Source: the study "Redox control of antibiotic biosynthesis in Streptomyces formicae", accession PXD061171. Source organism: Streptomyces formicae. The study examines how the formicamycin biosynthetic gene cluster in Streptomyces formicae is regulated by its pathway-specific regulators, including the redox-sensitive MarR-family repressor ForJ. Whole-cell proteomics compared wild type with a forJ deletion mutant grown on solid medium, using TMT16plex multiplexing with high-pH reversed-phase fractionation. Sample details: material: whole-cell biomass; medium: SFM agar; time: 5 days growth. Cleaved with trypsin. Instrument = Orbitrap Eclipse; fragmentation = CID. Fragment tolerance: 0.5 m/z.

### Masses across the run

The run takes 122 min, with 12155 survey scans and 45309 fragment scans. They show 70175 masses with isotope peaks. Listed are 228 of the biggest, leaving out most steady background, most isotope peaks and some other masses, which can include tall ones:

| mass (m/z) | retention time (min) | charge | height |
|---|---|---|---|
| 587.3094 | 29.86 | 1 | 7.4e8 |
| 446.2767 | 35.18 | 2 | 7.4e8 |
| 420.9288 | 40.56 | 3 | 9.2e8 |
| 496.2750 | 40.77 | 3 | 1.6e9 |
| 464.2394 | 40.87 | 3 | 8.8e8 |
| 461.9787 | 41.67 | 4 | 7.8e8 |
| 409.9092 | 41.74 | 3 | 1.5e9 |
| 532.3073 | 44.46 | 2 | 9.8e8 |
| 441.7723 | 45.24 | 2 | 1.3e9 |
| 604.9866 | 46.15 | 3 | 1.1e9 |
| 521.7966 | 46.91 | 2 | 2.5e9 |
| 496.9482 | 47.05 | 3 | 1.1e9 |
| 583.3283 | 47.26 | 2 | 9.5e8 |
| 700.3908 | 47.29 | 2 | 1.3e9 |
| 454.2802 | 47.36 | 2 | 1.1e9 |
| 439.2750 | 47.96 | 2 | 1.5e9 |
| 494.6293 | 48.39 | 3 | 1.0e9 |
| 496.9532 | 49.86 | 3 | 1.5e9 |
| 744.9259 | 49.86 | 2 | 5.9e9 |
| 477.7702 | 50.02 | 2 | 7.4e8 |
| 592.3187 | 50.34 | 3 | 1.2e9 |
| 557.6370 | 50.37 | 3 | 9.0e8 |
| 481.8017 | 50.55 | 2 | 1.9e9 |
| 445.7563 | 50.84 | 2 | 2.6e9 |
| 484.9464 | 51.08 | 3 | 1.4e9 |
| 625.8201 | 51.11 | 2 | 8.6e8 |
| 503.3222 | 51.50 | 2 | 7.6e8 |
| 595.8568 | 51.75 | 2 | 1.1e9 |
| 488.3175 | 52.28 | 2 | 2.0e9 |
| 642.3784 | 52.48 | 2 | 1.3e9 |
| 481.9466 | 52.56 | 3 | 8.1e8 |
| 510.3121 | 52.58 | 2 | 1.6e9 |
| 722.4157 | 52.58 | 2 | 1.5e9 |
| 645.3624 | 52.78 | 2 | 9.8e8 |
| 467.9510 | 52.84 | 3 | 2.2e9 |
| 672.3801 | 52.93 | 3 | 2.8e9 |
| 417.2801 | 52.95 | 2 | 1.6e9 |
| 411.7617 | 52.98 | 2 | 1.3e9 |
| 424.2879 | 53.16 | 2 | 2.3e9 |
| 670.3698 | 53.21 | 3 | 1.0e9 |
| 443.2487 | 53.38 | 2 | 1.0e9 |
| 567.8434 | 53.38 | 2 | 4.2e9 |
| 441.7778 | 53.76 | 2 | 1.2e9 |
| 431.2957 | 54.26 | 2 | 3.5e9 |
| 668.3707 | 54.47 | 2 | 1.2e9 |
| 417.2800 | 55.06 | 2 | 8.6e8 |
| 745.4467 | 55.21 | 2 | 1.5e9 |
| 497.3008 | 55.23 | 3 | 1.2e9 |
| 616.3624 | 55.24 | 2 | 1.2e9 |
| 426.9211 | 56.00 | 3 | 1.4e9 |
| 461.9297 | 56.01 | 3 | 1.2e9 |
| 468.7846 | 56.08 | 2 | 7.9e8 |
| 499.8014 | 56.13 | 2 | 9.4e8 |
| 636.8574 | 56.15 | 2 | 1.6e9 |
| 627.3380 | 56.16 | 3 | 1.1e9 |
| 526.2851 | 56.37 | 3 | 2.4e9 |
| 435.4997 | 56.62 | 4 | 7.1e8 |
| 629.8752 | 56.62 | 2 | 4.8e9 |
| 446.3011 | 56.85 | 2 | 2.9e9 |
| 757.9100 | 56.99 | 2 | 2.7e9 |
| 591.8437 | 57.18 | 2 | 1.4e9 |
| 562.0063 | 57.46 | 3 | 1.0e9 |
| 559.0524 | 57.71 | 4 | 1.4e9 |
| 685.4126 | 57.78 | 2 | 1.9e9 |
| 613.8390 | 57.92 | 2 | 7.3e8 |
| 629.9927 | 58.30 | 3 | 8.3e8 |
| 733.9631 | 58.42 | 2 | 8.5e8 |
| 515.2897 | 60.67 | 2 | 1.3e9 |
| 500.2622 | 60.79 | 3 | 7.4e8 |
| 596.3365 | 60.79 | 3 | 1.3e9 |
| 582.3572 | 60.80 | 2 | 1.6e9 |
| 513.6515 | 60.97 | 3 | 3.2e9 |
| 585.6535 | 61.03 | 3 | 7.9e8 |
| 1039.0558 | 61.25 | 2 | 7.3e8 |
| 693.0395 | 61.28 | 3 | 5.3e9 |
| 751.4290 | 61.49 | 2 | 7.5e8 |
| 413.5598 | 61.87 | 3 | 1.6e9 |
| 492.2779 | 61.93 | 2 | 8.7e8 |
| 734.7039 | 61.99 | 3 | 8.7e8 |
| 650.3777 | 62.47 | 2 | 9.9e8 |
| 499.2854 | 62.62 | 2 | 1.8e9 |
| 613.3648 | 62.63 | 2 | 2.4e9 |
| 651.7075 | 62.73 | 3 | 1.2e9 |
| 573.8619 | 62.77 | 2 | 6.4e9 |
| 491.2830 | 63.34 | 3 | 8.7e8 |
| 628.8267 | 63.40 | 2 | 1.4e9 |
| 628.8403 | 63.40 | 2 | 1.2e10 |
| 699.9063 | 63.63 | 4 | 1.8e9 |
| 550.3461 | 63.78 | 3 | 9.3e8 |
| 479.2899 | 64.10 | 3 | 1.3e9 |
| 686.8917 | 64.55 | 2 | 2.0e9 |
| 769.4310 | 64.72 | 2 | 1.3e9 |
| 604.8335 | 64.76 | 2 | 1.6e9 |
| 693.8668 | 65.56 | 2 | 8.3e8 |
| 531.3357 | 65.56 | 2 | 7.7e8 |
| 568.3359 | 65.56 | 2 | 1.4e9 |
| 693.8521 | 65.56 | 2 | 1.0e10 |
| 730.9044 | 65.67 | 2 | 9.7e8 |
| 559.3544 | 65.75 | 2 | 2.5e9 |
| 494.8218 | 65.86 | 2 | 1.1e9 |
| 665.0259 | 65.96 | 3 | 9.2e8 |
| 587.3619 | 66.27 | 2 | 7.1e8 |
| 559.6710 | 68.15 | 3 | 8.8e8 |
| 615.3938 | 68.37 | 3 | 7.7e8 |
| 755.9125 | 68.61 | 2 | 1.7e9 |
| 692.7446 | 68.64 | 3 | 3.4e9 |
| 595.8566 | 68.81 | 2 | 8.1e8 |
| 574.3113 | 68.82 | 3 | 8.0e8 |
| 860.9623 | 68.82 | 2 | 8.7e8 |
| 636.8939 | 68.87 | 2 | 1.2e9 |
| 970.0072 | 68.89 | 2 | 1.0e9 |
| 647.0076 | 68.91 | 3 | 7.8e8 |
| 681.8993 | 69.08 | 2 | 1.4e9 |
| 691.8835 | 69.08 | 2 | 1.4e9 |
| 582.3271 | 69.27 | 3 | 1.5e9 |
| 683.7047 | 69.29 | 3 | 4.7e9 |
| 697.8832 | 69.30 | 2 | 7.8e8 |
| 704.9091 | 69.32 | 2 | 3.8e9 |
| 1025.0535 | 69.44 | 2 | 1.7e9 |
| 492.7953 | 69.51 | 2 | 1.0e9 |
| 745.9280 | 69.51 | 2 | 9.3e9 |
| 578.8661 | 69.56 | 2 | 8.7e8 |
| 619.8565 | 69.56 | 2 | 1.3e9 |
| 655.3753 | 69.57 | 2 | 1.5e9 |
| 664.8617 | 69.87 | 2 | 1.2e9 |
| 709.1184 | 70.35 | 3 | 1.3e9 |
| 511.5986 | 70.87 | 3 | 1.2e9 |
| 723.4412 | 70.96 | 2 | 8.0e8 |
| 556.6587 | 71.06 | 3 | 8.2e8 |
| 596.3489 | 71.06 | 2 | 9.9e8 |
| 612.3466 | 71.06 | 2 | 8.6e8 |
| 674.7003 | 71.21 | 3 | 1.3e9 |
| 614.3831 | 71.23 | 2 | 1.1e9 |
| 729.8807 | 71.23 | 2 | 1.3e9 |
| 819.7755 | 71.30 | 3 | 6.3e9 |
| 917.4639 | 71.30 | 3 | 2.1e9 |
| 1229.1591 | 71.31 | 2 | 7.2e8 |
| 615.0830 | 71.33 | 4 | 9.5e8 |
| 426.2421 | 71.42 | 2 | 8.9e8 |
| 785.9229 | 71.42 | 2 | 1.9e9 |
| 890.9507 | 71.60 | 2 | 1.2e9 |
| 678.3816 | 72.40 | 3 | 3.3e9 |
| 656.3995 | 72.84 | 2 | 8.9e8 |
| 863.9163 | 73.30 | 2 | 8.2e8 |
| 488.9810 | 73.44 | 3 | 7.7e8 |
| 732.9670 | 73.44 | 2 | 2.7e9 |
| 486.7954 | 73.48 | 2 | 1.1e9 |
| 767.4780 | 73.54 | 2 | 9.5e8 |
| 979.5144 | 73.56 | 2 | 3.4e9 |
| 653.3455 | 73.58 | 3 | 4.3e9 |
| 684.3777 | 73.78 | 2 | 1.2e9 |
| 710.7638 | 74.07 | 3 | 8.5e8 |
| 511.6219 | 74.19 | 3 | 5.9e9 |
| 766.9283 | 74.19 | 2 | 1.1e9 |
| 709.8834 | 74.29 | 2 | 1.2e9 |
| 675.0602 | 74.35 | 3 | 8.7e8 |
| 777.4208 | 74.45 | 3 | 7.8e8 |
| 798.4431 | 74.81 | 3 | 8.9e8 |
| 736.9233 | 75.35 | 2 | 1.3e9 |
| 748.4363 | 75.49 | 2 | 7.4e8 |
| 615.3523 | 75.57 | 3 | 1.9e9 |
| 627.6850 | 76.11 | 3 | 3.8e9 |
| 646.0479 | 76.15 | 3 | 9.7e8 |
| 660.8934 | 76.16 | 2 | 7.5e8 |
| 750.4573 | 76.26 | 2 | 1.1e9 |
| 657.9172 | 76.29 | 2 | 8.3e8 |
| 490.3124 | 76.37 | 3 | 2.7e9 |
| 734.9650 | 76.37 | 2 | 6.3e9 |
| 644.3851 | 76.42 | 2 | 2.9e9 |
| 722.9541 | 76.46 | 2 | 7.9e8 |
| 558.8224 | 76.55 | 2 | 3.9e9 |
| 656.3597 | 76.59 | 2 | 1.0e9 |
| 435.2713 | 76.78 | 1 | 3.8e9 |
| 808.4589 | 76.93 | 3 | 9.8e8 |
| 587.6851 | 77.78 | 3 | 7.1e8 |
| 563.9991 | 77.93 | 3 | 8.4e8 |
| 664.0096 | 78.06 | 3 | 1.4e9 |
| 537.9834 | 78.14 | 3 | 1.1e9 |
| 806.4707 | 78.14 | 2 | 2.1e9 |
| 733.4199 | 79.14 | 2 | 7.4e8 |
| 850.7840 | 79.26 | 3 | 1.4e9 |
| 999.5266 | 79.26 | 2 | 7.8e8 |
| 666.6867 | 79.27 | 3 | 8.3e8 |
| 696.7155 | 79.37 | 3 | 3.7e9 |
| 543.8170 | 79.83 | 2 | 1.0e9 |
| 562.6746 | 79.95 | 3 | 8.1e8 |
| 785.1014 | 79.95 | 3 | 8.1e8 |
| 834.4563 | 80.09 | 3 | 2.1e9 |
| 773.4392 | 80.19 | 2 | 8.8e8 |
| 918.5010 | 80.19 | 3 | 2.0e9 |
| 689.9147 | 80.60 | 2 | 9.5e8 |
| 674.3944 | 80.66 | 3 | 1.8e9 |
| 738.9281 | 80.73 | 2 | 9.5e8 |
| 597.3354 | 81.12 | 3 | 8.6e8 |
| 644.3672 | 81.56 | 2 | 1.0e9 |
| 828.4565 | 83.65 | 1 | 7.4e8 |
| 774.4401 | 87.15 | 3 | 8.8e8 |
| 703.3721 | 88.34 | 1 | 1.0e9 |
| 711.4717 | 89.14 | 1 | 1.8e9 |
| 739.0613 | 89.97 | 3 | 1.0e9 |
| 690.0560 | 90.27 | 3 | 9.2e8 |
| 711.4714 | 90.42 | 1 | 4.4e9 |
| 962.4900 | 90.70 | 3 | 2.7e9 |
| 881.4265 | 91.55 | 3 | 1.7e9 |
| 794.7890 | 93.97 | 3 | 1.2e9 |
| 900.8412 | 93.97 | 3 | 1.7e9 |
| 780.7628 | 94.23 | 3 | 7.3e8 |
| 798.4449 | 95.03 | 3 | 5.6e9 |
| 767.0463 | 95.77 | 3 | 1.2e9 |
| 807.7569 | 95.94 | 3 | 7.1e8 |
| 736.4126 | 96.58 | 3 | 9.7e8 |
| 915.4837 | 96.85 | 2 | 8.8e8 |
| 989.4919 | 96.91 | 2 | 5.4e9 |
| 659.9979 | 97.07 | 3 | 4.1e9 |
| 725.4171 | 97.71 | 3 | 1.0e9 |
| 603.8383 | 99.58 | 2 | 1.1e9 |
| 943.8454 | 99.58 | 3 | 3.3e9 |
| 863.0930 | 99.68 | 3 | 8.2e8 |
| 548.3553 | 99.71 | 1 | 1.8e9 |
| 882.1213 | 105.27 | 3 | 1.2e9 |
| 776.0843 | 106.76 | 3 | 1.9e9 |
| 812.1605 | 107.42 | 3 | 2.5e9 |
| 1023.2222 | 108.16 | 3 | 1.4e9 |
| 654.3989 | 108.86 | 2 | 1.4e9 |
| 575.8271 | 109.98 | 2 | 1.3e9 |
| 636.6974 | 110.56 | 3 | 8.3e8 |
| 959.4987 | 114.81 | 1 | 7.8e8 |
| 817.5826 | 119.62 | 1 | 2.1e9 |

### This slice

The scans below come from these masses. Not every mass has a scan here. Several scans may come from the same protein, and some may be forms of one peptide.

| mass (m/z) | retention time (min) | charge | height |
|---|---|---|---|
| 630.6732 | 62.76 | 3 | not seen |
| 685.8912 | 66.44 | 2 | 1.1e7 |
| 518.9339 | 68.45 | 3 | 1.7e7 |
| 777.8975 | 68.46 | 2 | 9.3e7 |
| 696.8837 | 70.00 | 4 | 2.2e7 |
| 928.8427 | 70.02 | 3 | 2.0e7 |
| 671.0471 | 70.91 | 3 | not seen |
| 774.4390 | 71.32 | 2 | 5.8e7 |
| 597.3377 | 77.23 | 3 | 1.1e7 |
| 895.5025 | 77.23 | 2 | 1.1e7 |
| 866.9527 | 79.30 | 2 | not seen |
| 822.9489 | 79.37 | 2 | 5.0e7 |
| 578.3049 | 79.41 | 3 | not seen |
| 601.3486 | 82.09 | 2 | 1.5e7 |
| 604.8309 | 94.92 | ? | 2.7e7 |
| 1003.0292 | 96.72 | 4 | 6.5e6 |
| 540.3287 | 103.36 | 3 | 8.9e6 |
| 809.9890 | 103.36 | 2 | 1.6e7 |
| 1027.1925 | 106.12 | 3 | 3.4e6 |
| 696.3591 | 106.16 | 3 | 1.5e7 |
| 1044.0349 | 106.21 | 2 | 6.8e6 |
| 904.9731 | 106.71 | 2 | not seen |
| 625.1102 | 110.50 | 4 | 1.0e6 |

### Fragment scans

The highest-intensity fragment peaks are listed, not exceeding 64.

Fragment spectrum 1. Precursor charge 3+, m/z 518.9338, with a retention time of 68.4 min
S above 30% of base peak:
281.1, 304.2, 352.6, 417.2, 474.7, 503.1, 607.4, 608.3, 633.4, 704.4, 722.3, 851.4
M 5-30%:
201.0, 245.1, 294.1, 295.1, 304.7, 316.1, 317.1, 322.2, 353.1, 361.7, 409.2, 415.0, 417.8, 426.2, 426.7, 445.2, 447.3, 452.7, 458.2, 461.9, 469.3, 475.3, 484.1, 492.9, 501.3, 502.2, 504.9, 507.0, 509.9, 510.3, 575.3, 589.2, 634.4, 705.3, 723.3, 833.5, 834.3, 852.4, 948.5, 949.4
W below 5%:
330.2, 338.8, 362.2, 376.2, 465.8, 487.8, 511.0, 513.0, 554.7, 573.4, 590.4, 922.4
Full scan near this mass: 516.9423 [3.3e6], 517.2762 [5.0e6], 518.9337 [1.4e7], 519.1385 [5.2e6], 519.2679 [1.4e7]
Suggested sequence: (tmtpro)-AAWAEDPTSFR, probability 99%
Protein: Luciferase-like protein (KY5_6589c, A0A291QJA2)
Annotation:
322.2	y2
409.2	y3
510.3	y4
607.4	y5
722.3	y6
361.7	y6²⁺
851.4	y7
426.2	y7²⁺
922.4	y8
461.9	y8²⁺
554.7	y9²⁺
376.2	b1
447.3	b2
633.4	b3
704.4	b4
833.5	b5
417.2	b5²⁺
948.5	b6
474.7	b6²⁺
465.8	b6-H2O²⁺
304.2	y5²⁺ or y2-H2O
608.3	y5 isotope
634.4	b3 isotope
705.3	b4 isotope
723.3	y6 isotope
852.4	y7 isotope
949.4	b6 isotope

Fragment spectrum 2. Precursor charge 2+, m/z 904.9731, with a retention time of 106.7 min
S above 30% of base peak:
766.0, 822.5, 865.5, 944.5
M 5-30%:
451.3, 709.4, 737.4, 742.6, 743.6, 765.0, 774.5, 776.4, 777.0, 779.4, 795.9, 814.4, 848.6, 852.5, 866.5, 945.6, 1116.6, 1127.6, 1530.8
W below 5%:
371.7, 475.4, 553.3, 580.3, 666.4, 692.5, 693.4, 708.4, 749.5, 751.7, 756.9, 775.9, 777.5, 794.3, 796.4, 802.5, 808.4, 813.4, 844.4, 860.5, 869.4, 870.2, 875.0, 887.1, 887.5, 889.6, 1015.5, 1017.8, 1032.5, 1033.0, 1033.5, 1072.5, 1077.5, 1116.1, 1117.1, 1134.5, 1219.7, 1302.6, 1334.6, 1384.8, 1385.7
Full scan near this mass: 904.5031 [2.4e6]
Suggested sequence: (tmtpro)-GIDFGAPDGPADLIF, probability 99%
Protein: PTS system, fructose-specific IIA component (KY5_3404c, A0A291Q9X2)
Annotation:
944.5	y9
1015.5	y10
1072.5	y11
1219.7	y12
1334.6	y13
475.4	b2
737.4	b4
794.3	b5
865.5	b6
1077.5	b8
1134.5	b9
1302.6	b11
1530.8	b13
776.4	b5-H2O
1116.6	b9-H2O
709.4	a4
866.5	b6 isotope
945.6	y9 isotope

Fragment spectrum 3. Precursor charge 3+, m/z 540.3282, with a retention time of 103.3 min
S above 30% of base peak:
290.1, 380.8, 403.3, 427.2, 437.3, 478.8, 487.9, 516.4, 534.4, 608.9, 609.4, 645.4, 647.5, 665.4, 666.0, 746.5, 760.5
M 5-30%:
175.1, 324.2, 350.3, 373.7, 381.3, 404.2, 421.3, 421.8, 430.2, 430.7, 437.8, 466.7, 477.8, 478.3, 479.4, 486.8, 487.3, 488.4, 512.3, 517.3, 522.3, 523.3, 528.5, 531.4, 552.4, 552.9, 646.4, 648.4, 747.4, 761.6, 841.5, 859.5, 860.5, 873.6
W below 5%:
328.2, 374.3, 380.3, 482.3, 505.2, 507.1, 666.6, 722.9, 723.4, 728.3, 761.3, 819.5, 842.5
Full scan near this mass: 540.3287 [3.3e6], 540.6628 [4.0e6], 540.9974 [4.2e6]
Suggested sequence: (tmtpro)-ASALLLTELLDR, probability 99%
Protein: D-alanyl-D-alanine carboxypeptidase (KY5_4447, A0A291QDD7)
Annotation:
175.1	y1
290.1	y2
403.3	y3
516.4	y4
645.4	y5
746.5	y6
373.7	y6²⁺
859.5	y7
430.2	y7²⁺
486.8	y8²⁺
534.4	b3
647.5	b4
760.5	b5
873.6	b6
437.3	b6²⁺
487.9	b7²⁺
552.4	b8²⁺
608.9	b9²⁺
665.4	b10²⁺
841.5	y7-H2O
421.3	y7-H2O²⁺
477.8	y8-H2O²⁺
478.8	b7-H2O²⁺
404.2	y3 isotope
517.3	y4 isotope
646.4	y5 isotope
648.4	b4 isotope
747.4	y6 isotope
860.5	y7 isotope

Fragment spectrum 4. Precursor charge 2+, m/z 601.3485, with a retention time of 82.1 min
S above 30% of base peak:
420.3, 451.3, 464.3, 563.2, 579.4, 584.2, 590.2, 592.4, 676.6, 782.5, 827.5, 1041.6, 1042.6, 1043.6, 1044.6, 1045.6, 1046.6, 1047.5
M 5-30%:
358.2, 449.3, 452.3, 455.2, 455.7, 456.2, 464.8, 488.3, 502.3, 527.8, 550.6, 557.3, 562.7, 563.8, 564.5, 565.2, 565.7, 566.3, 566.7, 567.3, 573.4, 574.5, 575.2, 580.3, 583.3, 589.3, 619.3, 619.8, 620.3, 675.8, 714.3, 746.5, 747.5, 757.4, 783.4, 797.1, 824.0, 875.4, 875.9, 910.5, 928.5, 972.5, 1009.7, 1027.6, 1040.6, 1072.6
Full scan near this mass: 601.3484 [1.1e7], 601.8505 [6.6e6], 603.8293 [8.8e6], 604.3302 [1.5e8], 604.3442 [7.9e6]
Suggested sequence: (tmtpro)-DFFITVR, probability 99%
Protein: Magnesium and cobalt transport protein CorA (KY5_5264c, A0A291QF99)
Annotation:
488.3	y4
782.5	y6
420.3	b1
714.3	b3
827.5	b4
928.5	b5
1027.6	b6
358.2	y3-NH3
910.5	b5-H2O
592.4	prec-H2O²⁺
783.4	y6 isotope

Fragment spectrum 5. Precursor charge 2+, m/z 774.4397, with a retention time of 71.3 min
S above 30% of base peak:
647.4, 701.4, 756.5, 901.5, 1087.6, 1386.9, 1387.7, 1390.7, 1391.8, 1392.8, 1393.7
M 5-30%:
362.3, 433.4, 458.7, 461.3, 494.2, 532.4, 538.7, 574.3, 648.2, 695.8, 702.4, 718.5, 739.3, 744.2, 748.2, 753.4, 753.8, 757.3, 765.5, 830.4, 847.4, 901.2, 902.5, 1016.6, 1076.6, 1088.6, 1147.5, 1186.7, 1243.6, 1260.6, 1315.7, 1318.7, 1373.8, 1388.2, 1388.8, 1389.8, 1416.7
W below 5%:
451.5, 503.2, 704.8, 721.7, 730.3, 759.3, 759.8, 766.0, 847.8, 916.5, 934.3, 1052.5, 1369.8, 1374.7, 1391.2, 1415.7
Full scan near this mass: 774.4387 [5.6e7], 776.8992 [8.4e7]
Suggested sequence: (tmtpro)-GVADAESAAALIR, probability 99%
Protein: PTS system, fructose-specific IIA component (KY5_3404c, A0A291Q9X2)
Annotation:
701.4	y7
901.5	y9
1016.6	y10
1087.6	y11
1186.7	y12
362.3	b1
461.3	b2
532.4	b3
647.4	b4
718.5	b5
847.4	b6
1076.6	b9
1147.5	b10
1260.6	b11
1373.8	b12
916.5	b7-H2O
433.4	a2
765.5	prec-H2O²⁺
648.2	b4 isotope
702.4	y7 isotope
902.5	y9 isotope
1088.6	y11 isotope
1374.7	b12 isotope

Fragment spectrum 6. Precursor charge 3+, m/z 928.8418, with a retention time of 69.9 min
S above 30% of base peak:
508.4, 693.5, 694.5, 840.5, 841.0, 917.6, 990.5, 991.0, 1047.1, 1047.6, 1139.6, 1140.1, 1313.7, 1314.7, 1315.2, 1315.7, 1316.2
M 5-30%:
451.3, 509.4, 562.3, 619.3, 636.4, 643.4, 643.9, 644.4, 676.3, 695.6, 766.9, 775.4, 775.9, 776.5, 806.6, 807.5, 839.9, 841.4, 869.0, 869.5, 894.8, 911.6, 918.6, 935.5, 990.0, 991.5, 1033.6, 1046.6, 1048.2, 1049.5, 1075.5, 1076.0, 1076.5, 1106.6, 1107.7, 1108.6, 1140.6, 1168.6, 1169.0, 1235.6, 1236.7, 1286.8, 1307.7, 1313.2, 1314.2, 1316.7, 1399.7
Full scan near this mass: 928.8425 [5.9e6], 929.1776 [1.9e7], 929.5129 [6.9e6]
Suggested sequence: (tmtpro)-K(tmtpro)AGAWYTYEGDQLGQGK(tmtpro), probability 99%
Protein: Protein RecA (recA, A0ABY3WGF8)
Annotation:
451.3	y1
508.4	y2
636.4	y3
693.5	y4
806.6	y5
1049.5	y7
1106.6	y8
1235.6	y9
643.4	b6²⁺
775.9	b8²⁺
840.5	b9²⁺
990.5	b12²⁺
1046.6	b13²⁺
1075.5	b14²⁺
1139.6	b15²⁺
509.4	y2 isotope

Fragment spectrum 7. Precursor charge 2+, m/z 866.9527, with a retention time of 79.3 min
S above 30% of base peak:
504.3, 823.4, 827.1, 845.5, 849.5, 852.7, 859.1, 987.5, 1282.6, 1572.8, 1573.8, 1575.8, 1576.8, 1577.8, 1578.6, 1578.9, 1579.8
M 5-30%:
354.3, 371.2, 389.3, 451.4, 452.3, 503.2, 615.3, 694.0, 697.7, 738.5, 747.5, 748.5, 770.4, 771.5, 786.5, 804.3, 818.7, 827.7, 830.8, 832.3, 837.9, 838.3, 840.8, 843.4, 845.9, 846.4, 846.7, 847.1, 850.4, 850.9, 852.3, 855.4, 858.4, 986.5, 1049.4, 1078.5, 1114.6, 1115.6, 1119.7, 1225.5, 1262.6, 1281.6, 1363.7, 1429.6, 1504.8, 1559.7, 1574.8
Suggested sequence: (tmtpro)-FGFNSEQFTPVR, probability 90%
Protein: Peptidoglycan D,D-transpeptidase PbpA (KY5_4099c, A0A291QC99)
Annotation:
371.2	y3
747.5	y6
1281.6	y11
770.4	b4
986.5	b6
1114.6	b7
354.3	y3-NH3

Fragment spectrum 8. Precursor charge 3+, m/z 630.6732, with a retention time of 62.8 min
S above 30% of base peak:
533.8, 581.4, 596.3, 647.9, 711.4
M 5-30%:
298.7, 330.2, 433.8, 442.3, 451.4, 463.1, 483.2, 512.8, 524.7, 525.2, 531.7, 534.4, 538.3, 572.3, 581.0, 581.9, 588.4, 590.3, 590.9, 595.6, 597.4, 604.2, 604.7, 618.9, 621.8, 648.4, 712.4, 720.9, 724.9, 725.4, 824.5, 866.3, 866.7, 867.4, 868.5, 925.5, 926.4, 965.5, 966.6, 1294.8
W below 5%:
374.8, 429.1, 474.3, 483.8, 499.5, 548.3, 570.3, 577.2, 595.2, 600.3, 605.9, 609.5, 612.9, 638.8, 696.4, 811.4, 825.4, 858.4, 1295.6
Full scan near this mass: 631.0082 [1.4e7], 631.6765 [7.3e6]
Suggested sequence: IHDTATGGLVTLDPGPVAR, probability 98%
Protein: L-cysteine:1D-myo-inositol 2-amino-2-deoxy-alpha-D-glucopyranoside ligase (mshC, A0A291Q4Y0)
Annotation:
442.3	y4
499.5	y5
596.3	y6
298.7	y6²⁺
711.4	y7
824.5	y8
925.5	y9
463.1	y9²⁺
512.8	y10²⁺
538.3	b5
866.3	b9
433.8	b9²⁺
965.5	b10
483.2	b10²⁺
533.8	b11²⁺
590.3	b12²⁺
1294.8	b13
647.9	b13²⁺
724.9	b15²⁺
858.4	b18²⁺
474.3	b10-H2O²⁺
524.7	b11-H2O²⁺
581.4	b12-H2O²⁺
638.8	b13-H2O²⁺
597.4	y6 isotope
825.4	y8 isotope
926.4	y9 isotope
966.6	b10 isotope
1295.6	b13 isotope

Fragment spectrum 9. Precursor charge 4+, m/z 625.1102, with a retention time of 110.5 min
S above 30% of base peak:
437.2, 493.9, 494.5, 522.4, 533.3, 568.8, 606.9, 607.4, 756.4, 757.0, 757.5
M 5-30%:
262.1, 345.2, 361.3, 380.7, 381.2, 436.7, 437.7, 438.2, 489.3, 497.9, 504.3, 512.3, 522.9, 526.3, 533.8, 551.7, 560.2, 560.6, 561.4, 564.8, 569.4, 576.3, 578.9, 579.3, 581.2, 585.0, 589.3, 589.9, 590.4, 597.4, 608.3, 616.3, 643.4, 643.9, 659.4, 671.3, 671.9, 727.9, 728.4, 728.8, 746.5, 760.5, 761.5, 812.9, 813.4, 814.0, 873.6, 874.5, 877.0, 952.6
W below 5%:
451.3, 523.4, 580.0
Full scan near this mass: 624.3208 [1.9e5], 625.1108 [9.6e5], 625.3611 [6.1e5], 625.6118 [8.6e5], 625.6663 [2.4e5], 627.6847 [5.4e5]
Suggested sequence: (tmtpro)-EALAALLGLEPDIEVVAQVSR, probability 99%
Protein: Putative two-component system response regulator (KY5_5237, A0A291QFN5)
Annotation:
262.1	y2
361.3	y3
489.3	y4
560.2	y5
659.4	y6
606.9	y11²⁺
727.9	y13²⁺
756.4	y14²⁺
812.9	y15²⁺
760.5	b5
873.6	b6
643.4	b10²⁺
590.4	a3
671.3	y12²⁺ or b4-H2O
761.5	b5 isotope
874.5	b6 isotope

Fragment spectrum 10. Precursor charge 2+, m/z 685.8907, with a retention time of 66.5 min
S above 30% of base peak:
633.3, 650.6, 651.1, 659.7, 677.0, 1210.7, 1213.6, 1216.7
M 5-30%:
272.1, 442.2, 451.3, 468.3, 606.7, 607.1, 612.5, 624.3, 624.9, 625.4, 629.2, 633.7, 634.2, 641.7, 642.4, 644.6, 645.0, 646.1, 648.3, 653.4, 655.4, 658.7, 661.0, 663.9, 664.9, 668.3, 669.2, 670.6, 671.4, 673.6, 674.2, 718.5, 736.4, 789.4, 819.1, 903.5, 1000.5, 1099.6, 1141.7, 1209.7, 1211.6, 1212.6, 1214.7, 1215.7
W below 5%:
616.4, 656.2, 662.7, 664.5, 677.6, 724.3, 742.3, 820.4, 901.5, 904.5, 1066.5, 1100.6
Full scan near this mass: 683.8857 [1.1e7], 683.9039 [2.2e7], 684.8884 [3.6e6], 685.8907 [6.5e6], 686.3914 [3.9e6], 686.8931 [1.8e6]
Suggested sequence: (tmtpro)-YGQTFVVPR, probability 90%
Protein: Tryptophan--tRNA ligase (trpS, A0A291QDI3)
Annotation:
272.1	y2
718.5	y6
903.5	y8
468.3	b1
653.4	b3
901.5	b5
1000.5	b6
1099.6	b7
736.4	b4-H2O
625.4	a3
677.0	prec-H2O²⁺
904.5	y8 isotope
1100.6	b7 isotope

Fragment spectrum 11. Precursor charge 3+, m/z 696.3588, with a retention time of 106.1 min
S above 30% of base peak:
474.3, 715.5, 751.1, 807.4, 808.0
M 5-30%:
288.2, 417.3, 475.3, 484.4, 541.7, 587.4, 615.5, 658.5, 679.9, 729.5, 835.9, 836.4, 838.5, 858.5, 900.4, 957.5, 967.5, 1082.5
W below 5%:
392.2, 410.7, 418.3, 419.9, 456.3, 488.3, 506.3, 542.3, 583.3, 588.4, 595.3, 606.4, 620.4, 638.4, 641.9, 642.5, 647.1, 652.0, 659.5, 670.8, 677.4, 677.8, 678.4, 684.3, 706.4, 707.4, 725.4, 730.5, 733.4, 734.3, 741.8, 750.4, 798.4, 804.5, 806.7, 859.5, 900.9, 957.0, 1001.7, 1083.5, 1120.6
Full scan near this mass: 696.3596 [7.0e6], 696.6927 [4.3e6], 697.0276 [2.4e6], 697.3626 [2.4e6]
Suggested sequence: (tmtpro)-AFDSLEDFEAAIGELR, probability 99%
Protein: Transcriptional repressor NrdR (nrdR, A0A291QGL6)
Annotation:
288.2	y2
417.3	y3
474.3	y4
587.4	y5
658.5	y6
729.5	y7
858.5	y8
1120.6	y10
638.4	b3
838.5	b5
967.5	b6
1082.5	b7
615.5	b8²⁺
679.9	b9²⁺
715.5	b10²⁺
751.1	b11²⁺
807.4	b12²⁺
835.9	b13²⁺
957.0	b15²⁺
456.3	y4-H2O
620.4	b3-H2O
418.3	y3 isotope
475.3	y4 isotope
588.4	y5 isotope
659.5	y6 isotope
730.5	y7 isotope
859.5	y8 isotope
1083.5	b7 isotope

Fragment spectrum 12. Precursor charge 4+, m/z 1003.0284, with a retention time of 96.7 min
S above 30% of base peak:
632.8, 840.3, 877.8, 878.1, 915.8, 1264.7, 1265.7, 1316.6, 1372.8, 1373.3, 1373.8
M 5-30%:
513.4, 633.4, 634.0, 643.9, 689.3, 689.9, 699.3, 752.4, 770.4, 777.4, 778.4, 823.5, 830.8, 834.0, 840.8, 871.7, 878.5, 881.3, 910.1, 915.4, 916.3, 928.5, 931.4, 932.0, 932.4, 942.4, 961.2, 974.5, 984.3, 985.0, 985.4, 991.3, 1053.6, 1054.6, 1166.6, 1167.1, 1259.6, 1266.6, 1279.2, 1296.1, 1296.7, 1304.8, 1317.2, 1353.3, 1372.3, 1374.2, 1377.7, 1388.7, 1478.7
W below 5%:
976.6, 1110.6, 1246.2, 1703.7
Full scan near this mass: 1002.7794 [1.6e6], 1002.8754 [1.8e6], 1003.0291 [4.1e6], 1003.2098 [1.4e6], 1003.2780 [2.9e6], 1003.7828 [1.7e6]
Suggested sequence: (tmtpro)-DFPLPELPK(tmtpro)DTPEDEWLLPGGPEGAGEPAAVR as its M+1 isotope, probability 99%
Protein: Xanthine dehydrogenase, molybdenum binding subunit (KY5_3098c, A0A291Q9C1)
Annotation:
513.4	y5
699.3	y7
770.4	y8
1053.6	y11
1110.6	y12
1264.7	y14
632.8	y14²⁺
1377.7	y15
689.3	y15²⁺
961.2	y19²⁺
777.4	b4
823.5	b9²⁺
881.3	b10²⁺
931.4	b11²⁺
1166.6	b15²⁺
1259.6	b16²⁺
1316.6	b17²⁺
1372.8	b18²⁺
752.4	y8-H2O
778.4	b4 isotope
1265.7	y14 isotope

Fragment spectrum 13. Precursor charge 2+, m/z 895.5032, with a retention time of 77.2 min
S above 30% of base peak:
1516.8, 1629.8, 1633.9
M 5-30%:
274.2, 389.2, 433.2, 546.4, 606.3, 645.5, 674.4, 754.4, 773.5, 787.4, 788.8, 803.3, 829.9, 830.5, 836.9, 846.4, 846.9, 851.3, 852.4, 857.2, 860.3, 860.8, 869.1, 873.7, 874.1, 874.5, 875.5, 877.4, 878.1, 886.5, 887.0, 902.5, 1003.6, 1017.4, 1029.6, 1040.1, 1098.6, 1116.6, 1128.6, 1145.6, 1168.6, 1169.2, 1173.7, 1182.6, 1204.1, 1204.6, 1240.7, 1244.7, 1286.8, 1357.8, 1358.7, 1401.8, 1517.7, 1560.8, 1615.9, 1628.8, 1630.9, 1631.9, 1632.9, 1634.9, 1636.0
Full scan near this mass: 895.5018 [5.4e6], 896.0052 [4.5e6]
Suggested sequence: (tmtpro)-QIVQETLGIDDVR, probability 99%
Protein: Xanthine dehydrogenase, molybdenum binding subunit (KY5_3098c, A0A291Q9C1)
Annotation:
274.2	y2
389.2	y3
674.4	y6
787.4	y7
1017.4	y9
1145.6	y10
1244.7	y11
1357.8	y12
433.2	b1
546.4	b2
645.5	b3
773.5	b4
902.5	b5
1003.6	b6
1116.6	b7
1173.7	b8
1286.8	b9
1401.8	b10
1516.8	b11
1615.9	b12
1128.6	y10-NH3
1098.6	b7-H2O
874.5	a5
886.5	prec-H2O²⁺
1358.7	y12 isotope
1517.7	b11 isotope

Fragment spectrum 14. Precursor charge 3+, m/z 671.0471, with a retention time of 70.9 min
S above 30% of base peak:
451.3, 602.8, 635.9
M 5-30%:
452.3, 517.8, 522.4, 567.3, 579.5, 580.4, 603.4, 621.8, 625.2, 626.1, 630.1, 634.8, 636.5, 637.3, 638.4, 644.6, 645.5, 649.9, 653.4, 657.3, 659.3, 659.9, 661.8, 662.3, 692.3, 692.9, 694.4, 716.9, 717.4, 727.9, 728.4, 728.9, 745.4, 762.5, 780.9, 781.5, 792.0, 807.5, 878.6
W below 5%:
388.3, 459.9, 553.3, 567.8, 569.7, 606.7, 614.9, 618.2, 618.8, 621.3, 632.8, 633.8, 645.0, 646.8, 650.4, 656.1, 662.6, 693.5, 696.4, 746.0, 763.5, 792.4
Suggested sequence: (tmtpro)-AYVHAGMVALDGAK(tmtpro), probability 99%
Protein: L-cysteine:1D-myo-inositol 2-amino-2-deoxy-alpha-D-glucopyranoside ligase (mshC, A0A291Q4Y0)
Annotation:
451.3	y1
522.4	y2
579.5	y3
694.4	y4
807.5	y5
878.6	y6
517.8	b7²⁺
567.3	b8²⁺
602.8	b9²⁺
659.3	b10²⁺
716.9	b11²⁺
745.4	b12²⁺
780.9	b13²⁺
580.4	y3 isotope

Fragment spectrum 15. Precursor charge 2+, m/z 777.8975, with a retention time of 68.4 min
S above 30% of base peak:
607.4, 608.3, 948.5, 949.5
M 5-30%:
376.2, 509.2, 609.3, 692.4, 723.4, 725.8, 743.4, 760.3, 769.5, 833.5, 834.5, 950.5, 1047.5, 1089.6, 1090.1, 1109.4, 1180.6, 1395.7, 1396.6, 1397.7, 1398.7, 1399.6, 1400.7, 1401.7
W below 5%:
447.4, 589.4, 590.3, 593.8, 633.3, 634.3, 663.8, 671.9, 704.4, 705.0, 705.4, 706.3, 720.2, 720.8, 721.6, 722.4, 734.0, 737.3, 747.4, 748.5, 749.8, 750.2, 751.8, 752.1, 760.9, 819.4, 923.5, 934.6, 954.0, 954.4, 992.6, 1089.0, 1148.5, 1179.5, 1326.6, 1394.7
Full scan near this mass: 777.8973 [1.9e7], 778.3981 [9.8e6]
The same neutral mass as scan 1, at another charge and at about the same time. Recurring here: that scan's b1, b2, b3, b6, y5 and y6.
Suggested sequence: (tmtpro)-AAWAEDPTSFR, probability 99%
Protein: Luciferase-like protein (KY5_6589c, A0A291QJA2)
Annotation:
607.4	y5
722.4	y6
1179.5	y10
376.2	b1
447.4	b2
633.3	b3
948.5	b6
589.4	y5-H2O
834.5	y7-NH3

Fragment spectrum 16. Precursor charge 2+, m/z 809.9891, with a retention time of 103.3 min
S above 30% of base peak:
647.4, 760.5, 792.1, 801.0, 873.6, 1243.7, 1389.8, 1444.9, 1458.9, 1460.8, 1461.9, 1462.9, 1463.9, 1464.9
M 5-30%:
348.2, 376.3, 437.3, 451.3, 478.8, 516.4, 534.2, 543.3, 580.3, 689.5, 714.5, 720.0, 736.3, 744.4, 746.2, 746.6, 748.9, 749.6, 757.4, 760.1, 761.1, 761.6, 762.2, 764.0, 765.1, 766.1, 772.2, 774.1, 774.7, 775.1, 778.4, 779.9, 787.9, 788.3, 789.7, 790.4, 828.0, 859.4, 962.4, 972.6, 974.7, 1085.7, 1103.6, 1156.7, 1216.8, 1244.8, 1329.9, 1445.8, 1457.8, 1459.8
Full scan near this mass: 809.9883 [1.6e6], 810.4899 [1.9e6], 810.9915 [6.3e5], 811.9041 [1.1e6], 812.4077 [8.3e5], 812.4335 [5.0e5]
The same neutral mass as scan 3, in a different charge state and at about the same time. Recurring here: that scan's b3, b4, b5, b6, y6 and y7.
Suggested sequence: (tmtpro)-ASALLLTELLDR, probability 99%
Protein: D-alanyl-D-alanine carboxypeptidase (KY5_4447, A0A291QDD7)
Annotation:
746.6	y6
859.4	y7
972.6	y8
1085.7	y9
543.3	y9²⁺
1156.7	y10
1243.7	y11
376.3	b1
534.2	b3
647.4	b4
760.5	b5
873.6	b6
974.7	b7
1103.6	b8
1216.8	b9
1329.9	b10
1444.9	b11
348.2	a1
516.4	y4 or b3-H2O
801.0	prec-H2O²⁺
1244.8	y11 isotope
1445.8	b11 isotope

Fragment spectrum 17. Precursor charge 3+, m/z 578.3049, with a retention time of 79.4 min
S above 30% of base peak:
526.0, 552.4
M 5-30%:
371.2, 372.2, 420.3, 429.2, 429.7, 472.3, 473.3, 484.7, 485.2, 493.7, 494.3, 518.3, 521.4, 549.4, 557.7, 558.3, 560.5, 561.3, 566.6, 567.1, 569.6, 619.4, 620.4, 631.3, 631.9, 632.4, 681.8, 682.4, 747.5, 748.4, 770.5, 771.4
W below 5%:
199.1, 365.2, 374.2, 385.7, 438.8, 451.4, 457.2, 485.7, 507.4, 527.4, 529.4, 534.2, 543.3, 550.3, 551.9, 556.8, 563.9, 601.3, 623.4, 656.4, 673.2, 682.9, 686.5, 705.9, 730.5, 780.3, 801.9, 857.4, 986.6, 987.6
Same neutral mass as scan 7, at another charge and at about the same time. The peaks in common include that scan's b4, b6, y3 and y6.
Suggested sequence: (tmtpro)-FGFNSEQFTPVR, probability 99%
Protein: Peptidoglycan D,D-transpeptidase PbpA (KY5_4099c, A0A291QC99)
Annotation:
371.2	y3
472.3	y4
619.4	y5
747.5	y6
374.2	y6²⁺
438.8	y7²⁺
656.4	b3
770.5	b4
857.4	b5
986.6	b6
493.7	b6²⁺
557.7	b7²⁺
631.3	b8²⁺
681.8	b9²⁺
601.3	y5-H2O
484.7	b6-H2O²⁺
372.2	y3 isotope
620.4	y5 isotope
748.4	y6 isotope

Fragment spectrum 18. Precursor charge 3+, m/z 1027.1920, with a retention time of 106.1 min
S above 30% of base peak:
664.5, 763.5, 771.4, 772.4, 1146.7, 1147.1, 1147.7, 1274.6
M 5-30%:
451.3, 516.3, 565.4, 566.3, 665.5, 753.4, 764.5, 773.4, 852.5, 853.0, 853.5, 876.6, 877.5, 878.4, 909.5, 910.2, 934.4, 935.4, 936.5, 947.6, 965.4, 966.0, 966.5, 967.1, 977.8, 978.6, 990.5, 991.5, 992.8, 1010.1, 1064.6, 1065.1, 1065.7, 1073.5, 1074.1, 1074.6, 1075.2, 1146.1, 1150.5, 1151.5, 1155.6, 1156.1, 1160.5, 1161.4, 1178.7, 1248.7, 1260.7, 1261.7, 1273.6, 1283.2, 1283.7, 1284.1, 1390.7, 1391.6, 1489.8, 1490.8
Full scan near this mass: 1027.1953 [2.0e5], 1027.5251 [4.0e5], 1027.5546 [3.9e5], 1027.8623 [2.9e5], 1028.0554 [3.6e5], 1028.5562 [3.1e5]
Suggested sequence: (tmtpro)-ADLETLAELGATDVLLDTYPGTPDER, probability 90%
Protein: Luciferase-like protein (KY5_6589c, A0A291QJA2)
Annotation:
516.3	y4
771.4	y7
934.4	y8
1150.5	y10
947.6	b6
1260.7	b9
1489.8	b12
852.5	b14²⁺
909.5	b15²⁺
966.0	b16²⁺
1074.1	b18²⁺
1155.6	b19²⁺
753.4	y7-H2O
1064.6	b18-H2O²⁺
1146.1	b19-H2O²⁺
772.4	y7 isotope
1261.7	b9 isotope

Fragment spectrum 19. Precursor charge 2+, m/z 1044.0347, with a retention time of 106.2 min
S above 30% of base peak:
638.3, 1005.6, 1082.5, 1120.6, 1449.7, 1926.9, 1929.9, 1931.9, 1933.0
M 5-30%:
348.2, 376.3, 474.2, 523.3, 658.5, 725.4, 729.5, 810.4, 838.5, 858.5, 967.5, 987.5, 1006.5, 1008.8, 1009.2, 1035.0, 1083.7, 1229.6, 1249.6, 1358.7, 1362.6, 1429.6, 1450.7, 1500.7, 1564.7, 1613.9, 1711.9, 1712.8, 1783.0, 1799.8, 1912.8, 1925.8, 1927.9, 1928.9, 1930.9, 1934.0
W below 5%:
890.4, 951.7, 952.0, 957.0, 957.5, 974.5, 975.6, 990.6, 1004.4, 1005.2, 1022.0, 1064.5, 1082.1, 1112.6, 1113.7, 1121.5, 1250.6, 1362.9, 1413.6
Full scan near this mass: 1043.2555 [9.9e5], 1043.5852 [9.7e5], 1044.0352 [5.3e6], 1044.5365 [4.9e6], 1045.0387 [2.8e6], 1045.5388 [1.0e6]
Same neutral mass as scan 11, in a different charge state and at about the same time. Shared peaks include scan 11's b5, b6, b7, y4, y6, y7, y8 and y10.
Suggested sequence: (tmtpro)-AFDSLEDFEAAIGELR, probability 99%
Protein: Transcriptional repressor NrdR (nrdR, A0A291QGL6)
Annotation:
474.2	y4
658.5	y6
729.5	y7
858.5	y8
1005.6	y9
1120.6	y10
1249.6	y11
1362.6	y12
1449.7	y13
1564.7	y14
1711.9	y15
376.3	b1
523.3	b2
638.3	b3
725.4	b4
838.5	b5
967.5	b6
1082.5	b7
1229.6	b8
1358.7	b9
1429.6	b10
1500.7	b11
1613.9	b12
1799.8	b14
987.5	y9-H2O
1064.5	b7-H2O
348.2	a1
810.4	a5
1035.0	prec-H2O²⁺
1006.5	y9 isotope
1083.7	b7 isotope
1121.5	y10 isotope
1250.6	y11 isotope
1450.7	y13 isotope
1712.8	y15 isotope

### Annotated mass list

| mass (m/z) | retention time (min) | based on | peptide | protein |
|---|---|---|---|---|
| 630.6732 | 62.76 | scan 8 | IHDTATGGLVTLDPGPVAR | mshC |
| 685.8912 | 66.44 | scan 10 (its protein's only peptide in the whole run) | (tmtpro)-YGQTFVVPR | trpS (rests on one peptide) |
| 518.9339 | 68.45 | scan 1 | (tmtpro)-AAWAEDPTSFR | Luciferase-like protein (A0A291QJA2) |
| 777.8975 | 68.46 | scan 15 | (tmtpro)-AAWAEDPTSFR | Luciferase-like protein (A0A291QJA2) |
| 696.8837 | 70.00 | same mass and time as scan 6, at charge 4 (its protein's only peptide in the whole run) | (tmtpro)-K(tmtpro)AGAWYTYEGDQLGQGK(tmtpro) | recA (rests on one peptide) |
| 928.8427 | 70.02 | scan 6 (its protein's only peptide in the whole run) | (tmtpro)-K(tmtpro)AGAWYTYEGDQLGQGK(tmtpro) | recA (rests on one peptide) |
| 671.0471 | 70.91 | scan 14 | (tmtpro)-AYVHAGMVALDGAK(tmtpro) | mshC |
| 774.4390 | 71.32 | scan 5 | (tmtpro)-GVADAESAAALIR | PTS system, fructose-specific IIA component (A0A291Q9X2) |
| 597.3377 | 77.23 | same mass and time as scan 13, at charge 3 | (tmtpro)-QIVQETLGIDDVR | Xanthine dehydrogenase, molybdenum binding subunit (A0A291Q9C1) |
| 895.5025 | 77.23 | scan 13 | (tmtpro)-QIVQETLGIDDVR | Xanthine dehydrogenase, molybdenum binding subunit (A0A291Q9C1) |
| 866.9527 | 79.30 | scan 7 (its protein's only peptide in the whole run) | (tmtpro)-FGFNSEQFTPVR | Peptidoglycan D,D-transpeptidase PbpA (A0A291QC99) (rests on one peptide) |
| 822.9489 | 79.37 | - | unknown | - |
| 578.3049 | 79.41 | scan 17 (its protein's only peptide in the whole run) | (tmtpro)-FGFNSEQFTPVR | Peptidoglycan D,D-transpeptidase PbpA (A0A291QC99) (rests on one peptide) |
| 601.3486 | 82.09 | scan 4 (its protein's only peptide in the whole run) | (tmtpro)-DFFITVR | Magnesium and cobalt transport protein CorA (A0A291QF99) (rests on one peptide) |
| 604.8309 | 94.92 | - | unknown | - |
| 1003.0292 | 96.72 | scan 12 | (tmtpro)-DFPLPELPK(tmtpro)DTPEDEWLLPGGPEGAGEPAAVR as its M+1 isotope | Xanthine dehydrogenase, molybdenum binding subunit (A0A291Q9C1) |
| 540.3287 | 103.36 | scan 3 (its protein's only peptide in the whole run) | (tmtpro)-ASALLLTELLDR | D-alanyl-D-alanine carboxypeptidase (A0A291QDD7) (rests on one peptide) |
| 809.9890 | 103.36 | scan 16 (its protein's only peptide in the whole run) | (tmtpro)-ASALLLTELLDR | D-alanyl-D-alanine carboxypeptidase (A0A291QDD7) (rests on one peptide) |
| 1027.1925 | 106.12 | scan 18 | (tmtpro)-ADLETLAELGATDVLLDTYPGTPDER | Luciferase-like protein (A0A291QJA2) |
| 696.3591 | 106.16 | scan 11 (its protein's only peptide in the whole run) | (tmtpro)-AFDSLEDFEAAIGELR | nrdR (rests on one peptide) |
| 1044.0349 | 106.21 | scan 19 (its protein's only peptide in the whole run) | (tmtpro)-AFDSLEDFEAAIGELR | nrdR (rests on one peptide) |
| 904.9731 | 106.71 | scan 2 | (tmtpro)-GIDFGAPDGPADLIF | PTS system, fructose-specific IIA component (A0A291Q9X2) |
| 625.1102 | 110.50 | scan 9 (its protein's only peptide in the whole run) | (tmtpro)-EALAALLGLEPDIEVVAQVSR | Putative two-component system response regulator (A0A291QFN5) (rests on one peptide) |

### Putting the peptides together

- Scans 1, 15 and 18: 2 peptides of Luciferase-like protein (KY5_6589c, A0A291QJA2). These scans cover residues 157-167 and 270-295 of its 313 residues.
- Scans 2 and 5: 2 peptides of PTS system, fructose-specific IIA component (KY5_3404c, A0A291Q9X2). These scans cover residues 86-100 and 134-146 of its 675 residues.
- Scans 8 and 14: 2 peptides of L-cysteine:1D-myo-inositol 2-amino-2-deoxy-alpha-D-glucopyranoside ligase (mshC, A0A291Q4Y0). These scans cover residues 21-39 and 273-286 of its 409 residues.
- Scans 12 and 13: 2 peptides of Xanthine dehydrogenase, molybdenum binding subunit (KY5_3098c, A0A291Q9C1). These scans cover residues 424-455 and 507-519 of its 769 residues.